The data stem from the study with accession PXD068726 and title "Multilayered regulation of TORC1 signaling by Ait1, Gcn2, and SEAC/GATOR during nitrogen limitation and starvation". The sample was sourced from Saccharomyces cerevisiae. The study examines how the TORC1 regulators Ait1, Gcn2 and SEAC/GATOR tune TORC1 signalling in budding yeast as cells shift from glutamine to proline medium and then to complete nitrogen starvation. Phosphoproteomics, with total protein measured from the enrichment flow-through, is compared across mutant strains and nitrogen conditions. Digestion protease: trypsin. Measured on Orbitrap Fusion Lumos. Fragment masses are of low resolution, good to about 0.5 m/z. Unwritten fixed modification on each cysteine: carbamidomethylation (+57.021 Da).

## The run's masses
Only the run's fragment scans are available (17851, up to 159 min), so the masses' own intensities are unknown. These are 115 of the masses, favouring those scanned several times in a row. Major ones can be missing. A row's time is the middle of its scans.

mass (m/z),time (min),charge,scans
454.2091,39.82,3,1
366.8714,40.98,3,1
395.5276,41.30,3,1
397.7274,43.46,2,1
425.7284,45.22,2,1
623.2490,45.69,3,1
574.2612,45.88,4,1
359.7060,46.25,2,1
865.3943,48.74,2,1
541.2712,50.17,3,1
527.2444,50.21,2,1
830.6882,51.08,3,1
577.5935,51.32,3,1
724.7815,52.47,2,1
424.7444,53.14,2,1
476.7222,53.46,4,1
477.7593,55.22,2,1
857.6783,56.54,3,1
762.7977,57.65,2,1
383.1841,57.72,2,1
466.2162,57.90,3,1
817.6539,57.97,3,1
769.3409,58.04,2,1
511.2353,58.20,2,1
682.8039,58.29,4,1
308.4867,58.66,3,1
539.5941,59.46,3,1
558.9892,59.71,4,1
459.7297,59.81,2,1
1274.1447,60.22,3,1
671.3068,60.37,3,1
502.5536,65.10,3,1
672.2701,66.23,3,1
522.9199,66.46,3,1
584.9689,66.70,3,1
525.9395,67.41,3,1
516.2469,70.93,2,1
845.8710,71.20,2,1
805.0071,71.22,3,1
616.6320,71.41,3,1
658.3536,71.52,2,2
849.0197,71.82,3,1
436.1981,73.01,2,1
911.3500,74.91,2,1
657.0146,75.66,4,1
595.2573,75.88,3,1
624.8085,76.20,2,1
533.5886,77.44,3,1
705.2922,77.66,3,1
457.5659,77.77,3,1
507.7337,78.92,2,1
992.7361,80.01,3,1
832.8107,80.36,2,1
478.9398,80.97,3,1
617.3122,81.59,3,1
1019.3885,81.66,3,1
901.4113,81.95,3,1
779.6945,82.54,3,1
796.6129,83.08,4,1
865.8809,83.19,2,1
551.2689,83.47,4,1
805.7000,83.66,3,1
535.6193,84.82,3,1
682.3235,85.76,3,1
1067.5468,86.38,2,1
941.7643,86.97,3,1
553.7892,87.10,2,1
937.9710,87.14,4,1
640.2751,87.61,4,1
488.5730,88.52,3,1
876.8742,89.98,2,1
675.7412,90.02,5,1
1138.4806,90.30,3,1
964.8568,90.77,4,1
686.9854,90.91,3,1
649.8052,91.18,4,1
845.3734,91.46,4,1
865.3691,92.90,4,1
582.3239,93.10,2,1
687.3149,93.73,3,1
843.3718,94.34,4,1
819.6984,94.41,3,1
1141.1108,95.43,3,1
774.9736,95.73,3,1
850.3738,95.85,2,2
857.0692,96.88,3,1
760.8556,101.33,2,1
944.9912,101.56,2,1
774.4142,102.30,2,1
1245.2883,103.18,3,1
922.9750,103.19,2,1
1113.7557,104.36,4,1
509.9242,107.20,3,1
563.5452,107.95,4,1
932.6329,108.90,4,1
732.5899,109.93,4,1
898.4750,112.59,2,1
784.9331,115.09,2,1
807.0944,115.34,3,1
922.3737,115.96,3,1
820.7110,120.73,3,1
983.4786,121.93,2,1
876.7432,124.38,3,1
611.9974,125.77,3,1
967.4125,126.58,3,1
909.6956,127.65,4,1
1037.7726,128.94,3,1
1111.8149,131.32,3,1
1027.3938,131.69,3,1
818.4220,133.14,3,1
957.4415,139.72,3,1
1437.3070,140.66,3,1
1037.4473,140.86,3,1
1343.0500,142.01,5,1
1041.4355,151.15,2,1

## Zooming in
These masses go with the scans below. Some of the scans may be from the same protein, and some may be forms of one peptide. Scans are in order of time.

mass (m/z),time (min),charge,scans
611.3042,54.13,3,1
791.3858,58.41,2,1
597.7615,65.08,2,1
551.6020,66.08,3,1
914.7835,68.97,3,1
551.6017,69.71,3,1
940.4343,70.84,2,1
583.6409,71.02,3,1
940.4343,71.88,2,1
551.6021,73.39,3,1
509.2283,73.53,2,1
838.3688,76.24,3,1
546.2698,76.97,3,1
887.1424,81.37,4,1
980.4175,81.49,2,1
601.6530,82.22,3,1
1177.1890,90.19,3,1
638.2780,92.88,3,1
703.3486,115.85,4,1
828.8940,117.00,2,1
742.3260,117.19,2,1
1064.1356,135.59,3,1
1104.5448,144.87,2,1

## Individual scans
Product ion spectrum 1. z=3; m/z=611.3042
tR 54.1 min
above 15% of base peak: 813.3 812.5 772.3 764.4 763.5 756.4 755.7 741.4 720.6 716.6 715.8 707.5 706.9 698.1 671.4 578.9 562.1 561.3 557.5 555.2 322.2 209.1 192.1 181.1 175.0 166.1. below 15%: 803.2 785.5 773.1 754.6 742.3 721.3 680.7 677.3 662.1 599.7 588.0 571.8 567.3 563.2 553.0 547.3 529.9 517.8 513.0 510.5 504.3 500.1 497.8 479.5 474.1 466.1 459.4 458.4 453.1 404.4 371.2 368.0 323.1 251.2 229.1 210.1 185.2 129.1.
Marked peaks: y1 at 175.0; y3 at 371.2; y4 at 458.4; y7 at 741.4; y15²⁺ at 812.5; b2 at 209.1; b3 at 322.2; y15-H3PO4²⁺ at 763.5; a2 at 181.1; p-H3PO4³⁺ at 578.9; y7+i at 742.3
Proposed peptide: AHLASNSSRS[+79.9663]PSVSPVR
Confidence: 75%
Alternative assignments: AHLASNSS[+79.9663]RSPSVSPVR, probability 10%; AHLASNS[+79.9663]SRSPSVSPVR, probability 5%
The site of the modification is ambiguous.
Protein: GLC7-interacting protein 4 (GIP4, P39732)

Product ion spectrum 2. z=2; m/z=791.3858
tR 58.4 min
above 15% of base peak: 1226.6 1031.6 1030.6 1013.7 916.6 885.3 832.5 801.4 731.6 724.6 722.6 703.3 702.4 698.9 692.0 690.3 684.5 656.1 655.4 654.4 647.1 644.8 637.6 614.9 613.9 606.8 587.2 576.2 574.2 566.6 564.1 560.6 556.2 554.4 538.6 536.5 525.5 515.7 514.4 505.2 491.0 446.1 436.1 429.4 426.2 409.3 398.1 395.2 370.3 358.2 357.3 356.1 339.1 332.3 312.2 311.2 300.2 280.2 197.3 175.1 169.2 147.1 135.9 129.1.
Marked peaks: y3 at 332.3; y7 at 702.4; y8 at 801.4; y9 at 916.6; y10 at 1030.6; y12 at 1226.6; y12²⁺ at 613.9; b2 at 175.1; b3 at 356.1; y1-H2O at 129.1; y14-H3PO4²⁺ at 698.9; y1 or a2 at 147.1; y7+i at 703.3; y10+i at 1031.6
Proposed peptide: SST[+79.9663]PVNDVPTTAGKK
Confidence: 95%
Alternative assignments: none close
Protein: Putative ATP-dependent RNA helicase YLR419W (YLR419W, Q06698)

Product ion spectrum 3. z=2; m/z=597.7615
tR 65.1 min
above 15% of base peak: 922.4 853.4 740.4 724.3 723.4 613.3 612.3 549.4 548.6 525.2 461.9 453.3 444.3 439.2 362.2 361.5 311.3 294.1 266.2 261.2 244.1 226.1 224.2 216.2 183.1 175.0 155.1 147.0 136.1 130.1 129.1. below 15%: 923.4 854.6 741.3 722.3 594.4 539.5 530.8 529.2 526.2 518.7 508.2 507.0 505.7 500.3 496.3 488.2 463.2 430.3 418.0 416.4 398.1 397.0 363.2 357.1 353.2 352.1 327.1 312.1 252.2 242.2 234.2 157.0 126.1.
Marked peaks: y2 at 261.2; y3 at 362.2; y4 at 525.2; y5 at 612.3; y6 at 740.4; y7 at 853.4; b2 at 175.0; y1-H2O at 129.1; y4-NH3 at 508.2; y6-H2O at 722.3; y8-H3PO4 at 922.4; y8-H3PO4²⁺ at 461.9; b2-H2O at 157.0; b3-H3PO4 at 244.1; b4-H3PO4 at 357.1; y1 or a2 at 147.0; imm(Y) at 136.1; y3+i at 363.2; y4+i at 526.2; y5+i at 613.3; y6+i at 741.3; y7+i at 854.6; y8-H3PO4+i at 923.4
Proposed peptide: SSS[+79.9663]LQSYTNK
Confidence: 85%
Alternative assignments: SS[+79.9663]SLQSYTNK, probability 5%
The site of the modification is ambiguous.
Protein: GLC7-interacting protein 4 (GIP4, P39732)

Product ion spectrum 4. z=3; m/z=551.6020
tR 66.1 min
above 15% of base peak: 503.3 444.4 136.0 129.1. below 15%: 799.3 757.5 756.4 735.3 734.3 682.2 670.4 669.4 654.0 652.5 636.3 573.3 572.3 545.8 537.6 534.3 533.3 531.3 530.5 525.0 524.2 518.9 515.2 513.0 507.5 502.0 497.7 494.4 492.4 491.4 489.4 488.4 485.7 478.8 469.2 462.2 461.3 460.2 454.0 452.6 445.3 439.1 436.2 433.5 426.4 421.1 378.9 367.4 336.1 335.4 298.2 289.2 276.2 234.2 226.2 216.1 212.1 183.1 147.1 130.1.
Marked peaks: y1 at 147.1; y2 at 234.2; y4 at 444.4; y5 at 572.3; y6 at 669.4; y7 at 756.4; b2 at 276.2; b6 at 734.3; y1-H2O at 129.1; y2-H2O at 216.1; b6-H3PO4 at 636.3; b7-H3PO4 at 799.3; p-H3PO4³⁺ at 518.9; imm(Y) at 136.0; y4+i at 445.3; y6+i at 670.4; y7+i at 757.5
Proposed peptide: KM[+15.9949]S[+79.9663]FSGYSPKPISK
Confidence: 65%
Alternative assignments: KM[+15.9949]SFS[+79.9663]GYSPKPISK, probability 30%
The site of the modification is ambiguous.
Protein: Lysophospholipid acyltransferase (ALE1, Q08548)

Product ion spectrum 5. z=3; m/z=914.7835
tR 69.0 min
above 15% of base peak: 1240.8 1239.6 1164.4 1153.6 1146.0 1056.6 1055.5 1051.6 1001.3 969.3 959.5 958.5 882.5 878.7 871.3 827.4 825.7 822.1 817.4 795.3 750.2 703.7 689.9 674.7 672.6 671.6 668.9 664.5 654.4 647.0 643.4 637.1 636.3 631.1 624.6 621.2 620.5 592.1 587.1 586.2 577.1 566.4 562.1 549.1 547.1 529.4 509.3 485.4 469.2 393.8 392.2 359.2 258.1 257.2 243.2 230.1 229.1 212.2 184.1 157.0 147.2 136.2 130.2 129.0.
Marked peaks: y3 at 359.2; y9 at 969.3; y11 at 1153.6; b2 at 257.2; b7²⁺ at 392.2; b13²⁺ at 703.7; b18³⁺ at 624.6; y4-NH3 at 509.3; y10-H3PO4 at 958.5; y11-H3PO4 at 1055.5; b13-H3PO4²⁺ or b20-H3PO4³⁺ at 654.4; b8-H2O or b17-H2O²⁺ at 878.7; p-H3PO4³⁺ at 882.5; y10-H3PO4+i at 959.5
Proposed peptide: KKPSITKLPASSS[+79.9663]PSPSPTSSAS[+79.9663]PSR
Confidence: 45%
Alternative assignments: KKPSIT[+79.9663]KLPASSSPSPSPTSSAS[+79.9663]PSR, probability 10%; KKPSITKLPAS[+79.9663]SSPSPSPTSSAS[+79.9663]PSR, probability 10%; KKPSITKLPASS[+79.9663]SPSPSPTSSAS[+79.9663]PSR, probability 5%
The site of the modification is ambiguous.
Protein: GLC7-interacting protein 4 (GIP4, P39732), if the peptide is right

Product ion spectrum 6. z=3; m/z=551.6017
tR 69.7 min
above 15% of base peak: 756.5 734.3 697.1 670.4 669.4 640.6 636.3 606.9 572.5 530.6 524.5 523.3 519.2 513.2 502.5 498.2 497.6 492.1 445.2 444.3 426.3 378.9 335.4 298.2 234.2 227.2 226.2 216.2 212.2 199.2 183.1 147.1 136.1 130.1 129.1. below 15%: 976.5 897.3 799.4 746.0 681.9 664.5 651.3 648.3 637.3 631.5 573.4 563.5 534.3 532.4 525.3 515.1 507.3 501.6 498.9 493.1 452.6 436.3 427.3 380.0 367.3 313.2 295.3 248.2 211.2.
Marked peaks: y1 at 147.1; y2 at 234.2; y4 at 444.3; y5 at 572.5; y6 at 669.4; y6²⁺ at 335.4; y7 at 756.5; y7²⁺ at 378.9; y9 at 976.5; b6 at 734.3; b7 at 897.3; y1-H2O at 129.1; y2-H2O at 216.2; y4-H2O at 426.3; y12-H3PO4²⁺ at 640.6; b6-H3PO4 at 636.3; b7-H3PO4 at 799.4; a2 at 248.2; y10²⁺ or b9-H2O²⁺ at 532.4; p-H3PO4³⁺ at 519.2; imm(Y) at 136.1; y4+i at 445.2; b6-H3PO4+i at 637.3; y6+i at 670.4
Proposed peptide: KM[+15.9949]S[+79.9663]FSGYSPKPISK
Confidence: 80%
Alternative assignments: KM[+15.9949]SFS[+79.9663]GYSPKPISK, probability 20%
The site of the modification is ambiguous.
Protein: Lysophospholipid acyltransferase (ALE1, Q08548)

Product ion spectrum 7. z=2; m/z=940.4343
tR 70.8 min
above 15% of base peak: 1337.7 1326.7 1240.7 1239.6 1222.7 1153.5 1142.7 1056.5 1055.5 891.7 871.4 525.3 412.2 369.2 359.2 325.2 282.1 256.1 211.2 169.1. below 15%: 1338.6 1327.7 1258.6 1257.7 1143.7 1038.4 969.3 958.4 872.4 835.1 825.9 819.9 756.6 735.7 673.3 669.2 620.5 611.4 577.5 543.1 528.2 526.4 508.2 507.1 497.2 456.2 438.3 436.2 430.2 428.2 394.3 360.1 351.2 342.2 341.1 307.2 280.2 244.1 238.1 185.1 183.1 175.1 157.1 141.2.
Marked peaks: y1 at 175.1; y3 at 359.2; y8 at 872.4; y9 at 969.3; y11 at 1153.5; y11²⁺ at 577.5; y13 at 1337.7; y15²⁺ at 756.6; b2 at 211.2; b3 at 282.1; b4 at 369.2; b5 at 456.2; y1-H2O at 157.1; y4-H3PO4 at 428.2; y7-H3PO4 at 673.3; y9-H3PO4 at 871.4; y9-H3PO4²⁺ at 436.2; y10-H3PO4 at 958.4; y10-H2O at 1038.4; y11-H3PO4 at 1055.5; y13-H3PO4 at 1239.6; y14-H3PO4 at 1326.7; y18-H3PO4²⁺ at 835.1; b4-H2O at 351.2; b5-H2O at 438.3; b6-H2O at 525.3; a2 at 183.1; a4 or y3-H2O at 341.1; p-H3PO4²⁺ at 891.7; y3+i at 360.1; b6-H2O+i at 526.4; y14-H3PO4+i at 1327.7; y13+i at 1338.6
Proposed peptide: LPASSSPSPSPTSSAS[+79.9663]PSR
Confidence: 75%
Alternative assignments: LPASSSPSPSPTSSASPS[+79.9663]R, probability 15%; LPASSSPSPSPTS[+79.9663]SASPSR, probability 5%
The site of the modification is ambiguous.
Protein: GLC7-interacting protein 4 (GIP4, P39732)

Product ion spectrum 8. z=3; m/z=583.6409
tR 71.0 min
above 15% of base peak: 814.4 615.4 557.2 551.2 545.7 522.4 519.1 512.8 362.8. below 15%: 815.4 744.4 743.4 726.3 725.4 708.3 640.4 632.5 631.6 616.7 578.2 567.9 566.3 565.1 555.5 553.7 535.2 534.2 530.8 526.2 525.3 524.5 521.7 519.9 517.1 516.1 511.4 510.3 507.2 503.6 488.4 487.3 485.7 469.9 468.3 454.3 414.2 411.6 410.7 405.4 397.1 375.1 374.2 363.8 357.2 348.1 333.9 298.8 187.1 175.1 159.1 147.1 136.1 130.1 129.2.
Marked peaks: y1 at 175.1; y3 at 374.2; y4 at 487.3; y5 at 615.4; y6 at 743.4; y7 at 814.4; y13³⁺ at 545.7; b7²⁺ at 468.3; b9²⁺ at 567.9; y3-NH3 at 357.2; b4-NH3 at 510.3; b5-H3PO4²⁺ at 298.8; b6-H3PO4²⁺ at 362.8; b9-H3PO4²⁺ at 519.1; a2 at 187.1; p-H3PO4³⁺ at 551.2; y6+i at 744.4; y7+i at 815.4
Proposed peptide: DVRRS[+79.9663]QLAQQIQAR
Confidence: 99%
Alternative assignments: none close
Protein: Polyadenylate-binding protein, cytoplasmic and nuclear (PAB1, P04147)

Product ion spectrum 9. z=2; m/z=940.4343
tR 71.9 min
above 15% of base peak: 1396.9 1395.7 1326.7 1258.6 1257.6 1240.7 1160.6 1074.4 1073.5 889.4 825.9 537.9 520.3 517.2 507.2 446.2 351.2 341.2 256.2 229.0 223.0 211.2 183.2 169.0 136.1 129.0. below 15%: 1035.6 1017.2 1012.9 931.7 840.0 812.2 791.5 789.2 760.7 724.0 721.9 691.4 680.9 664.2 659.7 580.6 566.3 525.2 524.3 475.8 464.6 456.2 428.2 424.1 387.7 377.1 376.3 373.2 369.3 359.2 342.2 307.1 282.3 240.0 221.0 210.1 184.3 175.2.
Marked peaks: y1 at 175.2; y3 at 359.2; y4 at 446.2; y5 at 517.2; y7 at 691.4; y9 at 889.4; y11 at 1073.5; y12 at 1160.6; y13 at 1257.6; b2 at 211.2; b3 at 282.3; b4 at 369.3; b5 at 456.2; y14-H3PO4 at 1326.7; b4-H2O at 351.2; a2 at 183.2; a4 or y3-H2O at 341.2; a5 or y4-H2O at 428.2; p-H2O²⁺ at 931.7; y11+i at 1074.4; y13+i at 1258.6
Proposed peptide: LPASSS[+79.9663]PSPSPTSSASPSR
Confidence: 90%
Alternative assignments: none close
Protein: GLC7-interacting protein 4 (GIP4, P39732)

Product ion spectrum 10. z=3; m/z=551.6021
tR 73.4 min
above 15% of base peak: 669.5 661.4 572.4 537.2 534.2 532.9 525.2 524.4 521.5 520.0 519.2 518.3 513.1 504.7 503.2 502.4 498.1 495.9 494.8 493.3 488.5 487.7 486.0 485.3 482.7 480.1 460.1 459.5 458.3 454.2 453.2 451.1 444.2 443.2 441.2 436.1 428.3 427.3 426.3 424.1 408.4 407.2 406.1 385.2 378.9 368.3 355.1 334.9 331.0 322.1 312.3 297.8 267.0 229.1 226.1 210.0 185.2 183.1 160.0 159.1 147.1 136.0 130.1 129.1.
Marked peaks: y1 at 147.1; y4 at 444.2; y6 at 669.5; y5 or y10²⁺ at 572.4; p-H3PO4³⁺ at 519.2; imm(Y) at 136.0
Proposed peptide: KM[+15.9949]SFSGYS[+79.9663]PKPISK
Confidence: 45%
Alternative assignments: KM[+15.9949]SFS[+79.9663]GYSPKPISK, probability 20%; KM[+15.9949]S[+79.9663]FSGYSPKPISK, probability 20%; KM[+15.9949]SFSGY[+79.9663]SPKPISK, probability 15%
The site of the modification is ambiguous.
Protein: Lysophospholipid acyltransferase (ALE1, Q08548)

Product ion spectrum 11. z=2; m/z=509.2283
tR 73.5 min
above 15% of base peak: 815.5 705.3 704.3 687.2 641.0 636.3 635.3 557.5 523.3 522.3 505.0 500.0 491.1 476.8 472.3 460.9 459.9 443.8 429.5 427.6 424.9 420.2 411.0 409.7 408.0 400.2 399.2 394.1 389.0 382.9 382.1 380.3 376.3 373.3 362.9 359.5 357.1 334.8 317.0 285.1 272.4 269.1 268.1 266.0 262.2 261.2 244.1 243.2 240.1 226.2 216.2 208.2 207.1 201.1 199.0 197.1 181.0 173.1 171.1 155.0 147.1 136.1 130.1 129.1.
Marked peaks: y1 at 147.1; y2 at 261.2; y3 at 408.0; y4 at 522.3; y5 at 635.3; b2 at 216.2; b3 at 382.9; y1-H2O at 129.1; y2-H2O at 243.2; y6-H3PO4 at 704.3; b2-NH3 at 199.0; b3-H3PO4 at 285.1; p-H3PO4²⁺ at 459.9; y4+i at 523.3
Proposed peptide: SQS[+79.9663]LNFNK
Confidence: 99%
Alternative assignments: none close
Protein: Arrestin-related trafficking adapter 6 (ALY1, P36117)

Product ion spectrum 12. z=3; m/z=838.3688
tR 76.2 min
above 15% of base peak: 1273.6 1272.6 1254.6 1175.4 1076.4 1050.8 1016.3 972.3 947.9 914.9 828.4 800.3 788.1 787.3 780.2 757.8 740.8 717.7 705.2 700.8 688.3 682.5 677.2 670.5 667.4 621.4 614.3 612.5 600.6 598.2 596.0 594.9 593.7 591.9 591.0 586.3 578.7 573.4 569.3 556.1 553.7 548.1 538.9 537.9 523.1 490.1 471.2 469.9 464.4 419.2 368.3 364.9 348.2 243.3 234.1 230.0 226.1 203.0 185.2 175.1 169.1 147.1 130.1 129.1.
Marked peaks: y1 at 147.1; y2 at 234.1; y3²⁺ at 175.1; y6 at 688.3; y7 at 787.3; y10 at 1076.4; y12 at 1272.6; y13²⁺ at 700.8; y14²⁺ at 757.8; y17²⁺ at 914.9; y22³⁺ at 800.3; b11²⁺ at 621.4; y1-H2O at 129.1; b13-H3PO4²⁺ at 670.5; b18-H2O²⁺ at 947.9; y9-NH3 or y18²⁺ at 972.3; y19²⁺ or b19-H2O²⁺ at 1016.3; y7+i at 788.1; y12+i at 1273.6
Proposed peptide: N[+0.9840]S[+79.9663]LSSDNLSNKPVSSDVSHDDSK
Confidence: 70%
Alternative assignments: NSLS[+79.9663]SDNLSNKPVSSDVSHDDSK with an M+1 precursor, probability 5%
Protein: Arrestin-related trafficking adapter 6 (ALY1, P36117), if the peptide is right

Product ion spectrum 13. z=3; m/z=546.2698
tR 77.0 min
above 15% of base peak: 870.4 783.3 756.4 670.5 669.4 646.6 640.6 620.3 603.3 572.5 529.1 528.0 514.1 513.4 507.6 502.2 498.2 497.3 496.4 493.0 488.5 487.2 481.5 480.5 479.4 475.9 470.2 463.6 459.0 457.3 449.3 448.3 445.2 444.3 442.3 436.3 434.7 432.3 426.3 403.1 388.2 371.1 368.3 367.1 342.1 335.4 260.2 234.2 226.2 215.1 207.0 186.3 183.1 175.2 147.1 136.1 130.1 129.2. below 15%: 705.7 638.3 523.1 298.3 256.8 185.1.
Marked peaks: y1 at 147.1; y2 at 234.2; y4 at 444.3; y6 at 669.4; y9²⁺ at 529.1; b2 at 260.2; b6 at 638.3; y1-H2O at 129.2; y4-H2O at 426.3; b6-H2O at 620.3; b8-H3PO4 at 870.4; y5 or y10²⁺ at 572.5; imm(Y) at 136.1; y4+i at 445.2; y6+i at 670.5
Proposed peptide: KMSFSGYS[+79.9663]PKPISK
Confidence: 40%
Alternative assignments: KMSFS[+79.9663]GYSPKPISK, probability 35%; KMS[+79.9663]FSGYSPKPISK, probability 25%
The site of the modification is ambiguous.
Protein: Lysophospholipid acyltransferase (ALE1, Q08548)

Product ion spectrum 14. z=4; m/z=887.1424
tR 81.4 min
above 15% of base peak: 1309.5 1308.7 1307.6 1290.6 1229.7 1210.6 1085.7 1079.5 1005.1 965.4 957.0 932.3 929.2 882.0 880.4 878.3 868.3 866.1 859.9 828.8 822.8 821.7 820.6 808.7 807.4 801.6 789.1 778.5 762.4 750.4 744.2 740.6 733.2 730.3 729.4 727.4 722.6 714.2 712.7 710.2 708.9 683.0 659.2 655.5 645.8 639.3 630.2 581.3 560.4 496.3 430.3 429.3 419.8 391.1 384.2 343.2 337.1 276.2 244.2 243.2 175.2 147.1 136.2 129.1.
Marked peaks: y1 at 175.2; y7 at 750.4; y8 at 807.4; y9 at 878.3; y10 at 965.4; y11 at 1079.5; y12 at 1210.6; y13 at 1307.6; b5 at 630.2; b6²⁺ at 384.2; b7 at 880.4; b15²⁺ at 882.0; y3-H2O at 343.2; b22²⁺ or y13-NH3 at 1290.6; imm(Y) at 136.2; y13+i at 1308.7
Proposed peptide: HYEEAHISTS[+79.9663]PNTTNM[+15.9949]SQIPMNSAGNTSSSVR with an M+1 precursor
Confidence: 50%
Alternative assignments: HY[+79.9663]EEAHISTSPNTTNM[+15.9949]SQIPMNSAGNTSSSVR with an M+1 precursor, probability 10%; HYEEAHIS[+79.9663]TSPNTTNM[+15.9949]SQIPMNSAGNTSSSVR with an M+1 precursor, probability 10%; HYEEAHIST[+79.9663]SPNTTNM[+15.9949]SQIPMNSAGNTSSSVR with an M+1 precursor, probability 5%
The site of the modification is ambiguous.
Protein: Transcription factor SFP1 (SFP1, P32432), if the peptide is right

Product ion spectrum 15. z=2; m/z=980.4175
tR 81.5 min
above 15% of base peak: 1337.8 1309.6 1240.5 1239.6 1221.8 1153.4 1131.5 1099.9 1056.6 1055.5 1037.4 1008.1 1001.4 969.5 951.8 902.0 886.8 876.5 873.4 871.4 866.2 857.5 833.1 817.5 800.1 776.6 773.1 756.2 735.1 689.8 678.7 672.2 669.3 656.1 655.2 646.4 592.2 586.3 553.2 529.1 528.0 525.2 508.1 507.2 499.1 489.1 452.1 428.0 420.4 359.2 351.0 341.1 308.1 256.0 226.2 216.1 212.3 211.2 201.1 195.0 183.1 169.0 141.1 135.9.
Marked peaks: y3 at 359.2; y9 at 969.5; y11 at 1153.4; y12 at 1240.5; y13 at 1337.8; y13²⁺ at 669.3; b2 at 211.2; y5-H3PO4 at 499.1; y6-H3PO4 at 586.3; y9-H3PO4 at 871.4; y11-H3PO4 at 1055.5; y13-H3PO4 at 1239.6; b6-H3PO4 at 525.2; a2 at 183.1
Proposed peptide: LPASSS[+79.9663]PSPSPTSSAS[+79.9663]PSR
Confidence: 40%
Alternative assignments: LPAS[+79.9663]SSPSPSPTSSAS[+79.9663]PSR, probability 35%; LPASS[+79.9663]SPSPSPTSSAS[+79.9663]PSR, probability 10%
The site of the modification is ambiguous.
Protein: GLC7-interacting protein 4 (GIP4, P39732)

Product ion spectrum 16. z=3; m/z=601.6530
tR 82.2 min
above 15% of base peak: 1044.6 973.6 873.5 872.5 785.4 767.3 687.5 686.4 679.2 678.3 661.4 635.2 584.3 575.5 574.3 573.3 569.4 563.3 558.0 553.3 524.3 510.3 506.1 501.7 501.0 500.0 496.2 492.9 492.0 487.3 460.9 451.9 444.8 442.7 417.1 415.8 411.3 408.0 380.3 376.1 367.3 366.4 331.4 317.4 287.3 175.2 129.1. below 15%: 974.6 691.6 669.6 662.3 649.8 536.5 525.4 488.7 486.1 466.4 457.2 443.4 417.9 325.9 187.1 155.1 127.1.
Marked peaks: y1 at 175.2; y5 at 573.3; y5²⁺ at 287.3; y6 at 686.4; y7 at 785.4; y8 at 872.5; y9 at 973.6; y9²⁺ at 487.3; y10 at 1044.6; b6²⁺ at 380.3; b7²⁺ at 415.8; b8²⁺ at 466.4; b5-H3PO4 at 524.3; b6-H3PO4 at 661.4; b6-H3PO4²⁺ at 331.4; b8-H3PO4²⁺ at 417.1; b8-H2O²⁺ at 457.2; b9-H3PO4²⁺ at 460.9; b5-H3PO4+i at 525.4; y5+i at 574.3; y6+i at 687.5; y8+i at 873.5; y9+i at 974.6
Proposed peptide: NRAS[+79.9663]LHATSVLPSTIR
Confidence: 99%
Alternative assignments: none close
Protein: Arrestin-related trafficking adapter 6 (ALY1, P36117)

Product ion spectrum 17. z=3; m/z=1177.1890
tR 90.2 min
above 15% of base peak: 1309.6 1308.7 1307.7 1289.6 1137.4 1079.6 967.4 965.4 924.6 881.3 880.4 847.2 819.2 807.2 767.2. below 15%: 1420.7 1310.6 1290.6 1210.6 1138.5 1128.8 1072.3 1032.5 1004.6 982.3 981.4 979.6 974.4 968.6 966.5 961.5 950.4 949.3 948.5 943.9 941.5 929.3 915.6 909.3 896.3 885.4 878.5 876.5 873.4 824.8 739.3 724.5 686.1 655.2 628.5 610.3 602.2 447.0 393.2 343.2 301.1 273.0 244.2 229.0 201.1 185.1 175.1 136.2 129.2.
Marked peaks: y1 at 175.1; y10 at 965.4; y12 at 1210.6; y13 at 1307.7; y14 at 1420.7; b2 at 301.1; b6 at 767.2; b7 at 880.4; b8 at 967.4; b14²⁺ at 824.8; y3-H2O at 343.2; y10-NH3 at 948.5; y13-H2O at 1289.6; b8-H2O at 949.3; b10-H3PO4 at 1137.4; b17-H3PO4³⁺ at 628.5; a2 at 273.0; a5 at 602.2; a6 at 739.3; imm(Y) at 136.2; b7+i at 881.3; y10+i at 966.5; b10-H3PO4+i at 1138.5; y13+i at 1308.7
Proposed peptide: HYEEAHISTS[+79.9663]PNTTNMSQIPMNSAGNTSSSVR with an M+1 precursor
Confidence: 45%
Alternative assignments: HYEEAHISTSPNTT[+79.9663]NMSQIPMNSAGNTSSSVR with an M+1 precursor, probability 10%; HYEEAHISTSPNTTNMS[+79.9663]QIPMNSAGNTSSSVR with an M+1 precursor, probability 10%; HYEEAHIST[+79.9663]SPNTTNMSQIPMNSAGNTSSSVR with an M+1 precursor, probability 10%
The site of the modification is ambiguous.
Protein: Transcription factor SFP1 (SFP1, P32432), if the peptide is right

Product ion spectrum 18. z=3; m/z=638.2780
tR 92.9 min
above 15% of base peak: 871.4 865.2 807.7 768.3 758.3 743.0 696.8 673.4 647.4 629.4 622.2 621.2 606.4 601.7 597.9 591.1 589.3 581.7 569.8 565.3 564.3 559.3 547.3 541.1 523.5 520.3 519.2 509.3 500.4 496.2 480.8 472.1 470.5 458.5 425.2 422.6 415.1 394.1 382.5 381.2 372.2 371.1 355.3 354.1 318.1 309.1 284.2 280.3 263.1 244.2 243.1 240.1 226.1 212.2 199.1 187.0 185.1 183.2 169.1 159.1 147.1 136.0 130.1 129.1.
Marked peaks: y1 at 147.1; y2 at 244.2; y3 at 372.2; y4 at 500.4; y5 at 629.4; y6 at 758.3; b3 at 425.2; y2-H2O or b2-H2O at 226.1; imm(Y) at 136.0
Proposed peptide: ENT[+79.9663]LS[+79.9663]SSYLEEQKPK
Confidence: 35%
Alternative assignments: ENT[+79.9663]LSS[+79.9663]SYLEEQKPK, probability 25%; ENT[+79.9663]LSSS[+79.9663]YLEEQKPK, probability 15%; ENT[+79.9663]LSSSY[+79.9663]LEEQKPK, probability 5%
The site of the modification is ambiguous.
Protein: Probable serine/threonine-protein kinase HSL1 (HSL1, P34244)

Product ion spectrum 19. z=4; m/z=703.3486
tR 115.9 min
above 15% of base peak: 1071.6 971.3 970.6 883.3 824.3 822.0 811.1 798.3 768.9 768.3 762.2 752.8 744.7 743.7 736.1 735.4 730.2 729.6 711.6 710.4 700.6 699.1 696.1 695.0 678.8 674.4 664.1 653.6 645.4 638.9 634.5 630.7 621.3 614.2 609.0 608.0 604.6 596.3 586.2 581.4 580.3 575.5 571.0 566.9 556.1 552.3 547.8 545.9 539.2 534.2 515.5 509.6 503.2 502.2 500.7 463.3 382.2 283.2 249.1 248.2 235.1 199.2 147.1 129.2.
Marked peaks: y1 at 147.1; y2 at 248.2; y6 at 710.4; y8 at 970.6; y9 at 1071.6; b7 at 762.2; b10²⁺ at 552.3; b16³⁺ at 580.3; b3-H3PO4 at 283.2; b4-H3PO4 at 382.2; b4-NH3 at 463.3; a1 or y1-H2O at 129.2; p-H3PO4⁴⁺ at 678.8
Proposed peptide: RGS[+79.9663]VPANFHGNSLSPHTFISDLFTK with an M+1 precursor
Confidence: 98%
Alternative assignments: none close
Protein: Arrestin-related trafficking adapter 6 (ALY1, P36117)

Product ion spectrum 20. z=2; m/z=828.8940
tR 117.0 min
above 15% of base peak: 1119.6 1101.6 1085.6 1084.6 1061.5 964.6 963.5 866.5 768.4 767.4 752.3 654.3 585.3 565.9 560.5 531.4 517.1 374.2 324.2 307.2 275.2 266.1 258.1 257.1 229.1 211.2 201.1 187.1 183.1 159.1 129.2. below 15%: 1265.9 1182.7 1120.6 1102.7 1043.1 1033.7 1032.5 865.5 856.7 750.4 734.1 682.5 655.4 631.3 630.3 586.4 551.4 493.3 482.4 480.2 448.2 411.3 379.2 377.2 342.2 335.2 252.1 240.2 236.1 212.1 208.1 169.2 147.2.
Marked peaks: y1 at 147.2; y2 at 275.2; y3 at 374.2; y5 at 585.3; y6 at 752.3; y7 at 865.5; y9 at 1061.5; y9²⁺ at 531.4; b2 at 229.1; b3 at 342.2; y1-H2O at 129.2; y2-H2O at 257.1; y6-H3PO4 at 654.3; y7-H3PO4 at 767.4; y8-H3PO4 at 866.5; y9-H3PO4 at 963.5; b2-H2O at 211.2; b3-H2O at 324.2; b4-H2O at 411.3; a2 at 201.1; y5+i at 586.4; y6-H3PO4+i at 655.4; y7-H3PO4+i at 768.4
Proposed peptide: EVLSS[+79.9663]PVLS[+79.9663]PNVQK
Confidence: 90%
Alternative assignments: EVLS[+79.9663]SPVLS[+79.9663]PNVQK, probability 10%
The site of the modification is ambiguous.
Protein: Arrestin-related trafficking adapter 6 (ALY1, P36117)

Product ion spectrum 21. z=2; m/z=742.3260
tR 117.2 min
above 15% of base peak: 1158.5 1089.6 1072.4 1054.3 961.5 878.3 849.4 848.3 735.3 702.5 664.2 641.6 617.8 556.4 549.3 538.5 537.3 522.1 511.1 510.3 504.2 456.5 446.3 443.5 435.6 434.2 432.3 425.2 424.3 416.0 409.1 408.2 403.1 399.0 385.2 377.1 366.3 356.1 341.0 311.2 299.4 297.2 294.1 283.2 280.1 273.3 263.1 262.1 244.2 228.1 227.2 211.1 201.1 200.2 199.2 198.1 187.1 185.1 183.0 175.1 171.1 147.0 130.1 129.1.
Marked peaks: y1 at 147.0; y2 at 262.1; y3 at 377.1; y4 at 434.2; y5 at 549.3; y6 at 664.2; y7 at 735.3; y8 at 848.3; y9 at 961.5; y10 at 1089.6; b2 at 228.1; y1-H2O at 129.1; y10-NH3 at 1072.4; y11-H3PO4 at 1158.5; b2-NH3 at 211.1; b3-H3PO4 at 297.2; b4-H3PO4 at 425.2; a2 at 200.2; y8+i at 849.4
Proposed peptide: NLS[+79.9663]QILADDGDDK
Confidence: 99%
Alternative assignments: none close
Protein: Probable serine/threonine-protein kinase HSL1 (HSL1, P34244)

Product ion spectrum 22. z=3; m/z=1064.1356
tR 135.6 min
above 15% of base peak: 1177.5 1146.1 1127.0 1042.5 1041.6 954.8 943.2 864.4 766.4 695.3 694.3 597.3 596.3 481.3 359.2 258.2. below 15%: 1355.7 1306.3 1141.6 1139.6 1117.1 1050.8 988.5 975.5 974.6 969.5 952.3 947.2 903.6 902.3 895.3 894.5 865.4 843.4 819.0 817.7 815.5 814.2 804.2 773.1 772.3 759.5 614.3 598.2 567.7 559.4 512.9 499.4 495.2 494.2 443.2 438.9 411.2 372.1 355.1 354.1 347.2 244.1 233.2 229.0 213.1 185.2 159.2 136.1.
Marked peaks: y3 at 359.2; y6 at 694.3; y8 at 864.4; y10 at 1139.6; b2 at 258.2; b3 at 372.1; b7 at 814.2; y6-H3PO4 at 596.3; y8-H3PO4 at 766.4; y9-H3PO4 at 894.5; y10-H3PO4 at 1041.6; b3-H2O at 354.1; b3-NH3 or y7-H3PO4²⁺ at 355.1; y9-NH3 or y18-H3PO4²⁺ at 975.5; imm(Y) at 136.1; imm(W) at 159.2; y6+i at 695.3; y8+i at 865.4; y10-H3PO4+i at 1042.5
Proposed peptide: WANPSEESLEDSYDQSNVFQGLPAS[+79.9663]PSR
Confidence: 85%
Alternative assignments: none close
Protein: Chitin synthase 2 (CHS2, P14180)

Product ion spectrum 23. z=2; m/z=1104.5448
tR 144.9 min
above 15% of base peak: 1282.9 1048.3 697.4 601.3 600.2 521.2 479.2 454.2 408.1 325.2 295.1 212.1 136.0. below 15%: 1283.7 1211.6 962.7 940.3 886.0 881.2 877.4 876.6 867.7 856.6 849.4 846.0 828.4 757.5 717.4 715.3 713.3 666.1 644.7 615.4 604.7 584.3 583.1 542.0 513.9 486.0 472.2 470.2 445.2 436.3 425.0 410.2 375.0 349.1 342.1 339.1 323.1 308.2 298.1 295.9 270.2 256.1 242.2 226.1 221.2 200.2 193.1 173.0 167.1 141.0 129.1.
Marked peaks: y5 at 600.2; y6 at 713.3; y7 at 876.6; y10 at 1211.6; y11 at 1282.9; b2 at 221.2; b3 at 308.2; y1-H2O at 129.1; b7-H3PO4 at 715.3; b8-H3PO4 at 828.4; a2 at 193.1; imm(Y) at 136.0; y5+i at 601.3; y7+i at 877.4
Proposed peptide: GYSIS[+79.9663]PQIAYTAYLPNLEK
Confidence: 98%
Alternative assignments: none close
Protein: Transcription factor SFP1 (SFP1, P32432)

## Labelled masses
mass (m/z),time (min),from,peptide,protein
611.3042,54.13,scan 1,AHLASNSSRS[+79.9663]PSVSPVR (site uncertain),GIP4
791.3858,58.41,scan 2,SST[+79.9663]PVNDVPTTAGKK,YLR419W
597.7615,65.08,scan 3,SSS[+79.9663]LQSYTNK (site uncertain),GIP4
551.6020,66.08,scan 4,KM[+15.9949]S[+79.9663]FSGYSPKPISK (site uncertain),ALE1
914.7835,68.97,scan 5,KKPSITKLPASSS[+79.9663]PSPSPTSSAS[+79.9663]PSR (only a guess),"GIP4, if the peptide is right"
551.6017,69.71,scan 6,KM[+15.9949]S[+79.9663]FSGYSPKPISK (site uncertain),ALE1
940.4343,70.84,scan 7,LPASSSPSPSPTSSAS[+79.9663]PSR (site uncertain),GIP4
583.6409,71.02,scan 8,DVRRS[+79.9663]QLAQQIQAR,PAB1
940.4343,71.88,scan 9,LPASSS[+79.9663]PSPSPTSSASPSR,GIP4
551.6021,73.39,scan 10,KM[+15.9949]SFSGYS[+79.9663]PKPISK (site uncertain),ALE1
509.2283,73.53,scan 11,SQS[+79.9663]LNFNK,ALY1
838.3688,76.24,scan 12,N[+0.9840]S[+79.9663]LSSDNLSNKPVSSDVSHDDSK (uncertain),"ALY1, if the peptide is right"
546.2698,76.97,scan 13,KMSFSGYS[+79.9663]PKPISK (site uncertain),ALE1
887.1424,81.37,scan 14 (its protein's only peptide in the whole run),HYEEAHISTS[+79.9663]PNTTNM[+15.9949]SQIPMNSAGNTSSSVR with an M+1 precursor (only a guess),"SFP1, if the peptide is right (rests on one peptide)"
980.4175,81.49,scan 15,LPASSS[+79.9663]PSPSPTSSAS[+79.9663]PSR (site uncertain),GIP4
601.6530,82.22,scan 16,NRAS[+79.9663]LHATSVLPSTIR,ALY1
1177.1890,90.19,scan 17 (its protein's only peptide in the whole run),HYEEAHISTS[+79.9663]PNTTNMSQIPMNSAGNTSSSVR with an M+1 precursor (only a guess),"SFP1, if the peptide is right (rests on one peptide)"
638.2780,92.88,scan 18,ENT[+79.9663]LS[+79.9663]SSYLEEQKPK (site uncertain),HSL1
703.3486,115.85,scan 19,RGS[+79.9663]VPANFHGNSLSPHTFISDLFTK with an M+1 precursor,ALY1
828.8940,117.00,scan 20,EVLSS[+79.9663]PVLS[+79.9663]PNVQK (site uncertain),ALY1
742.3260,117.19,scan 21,NLS[+79.9663]QILADDGDDK,HSL1
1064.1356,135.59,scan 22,WANPSEESLEDSYDQSNVFQGLPAS[+79.9663]PSR,CHS2
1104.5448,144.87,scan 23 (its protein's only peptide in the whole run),GYSIS[+79.9663]PQIAYTAYLPNLEK,SFP1 (rests on one peptide)

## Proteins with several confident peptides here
- Scans 1, 3, 7, 9 and 15: 3 peptides of GLC7-interacting protein 4 (GIP4, P39732). These scans cover residues 457-475, 488-504 and 534-543 of its 760 residues. Scan 5 may belong here too.
- Scans 11, 16, 19 and 20: 4 peptides of Arrestin-related trafficking adapter 6 (ALY1, P36117). These scans cover residues 218-242, 565-578, 783-798 and 822-829 of its 915 residues. Scan 12 may belong here too.
- Scans 18 and 21: 2 peptides of Probable serine/threonine-protein kinase HSL1 (HSL1, P34244). These scans cover residues 813-827 and 995-1007 of its 1518 residues.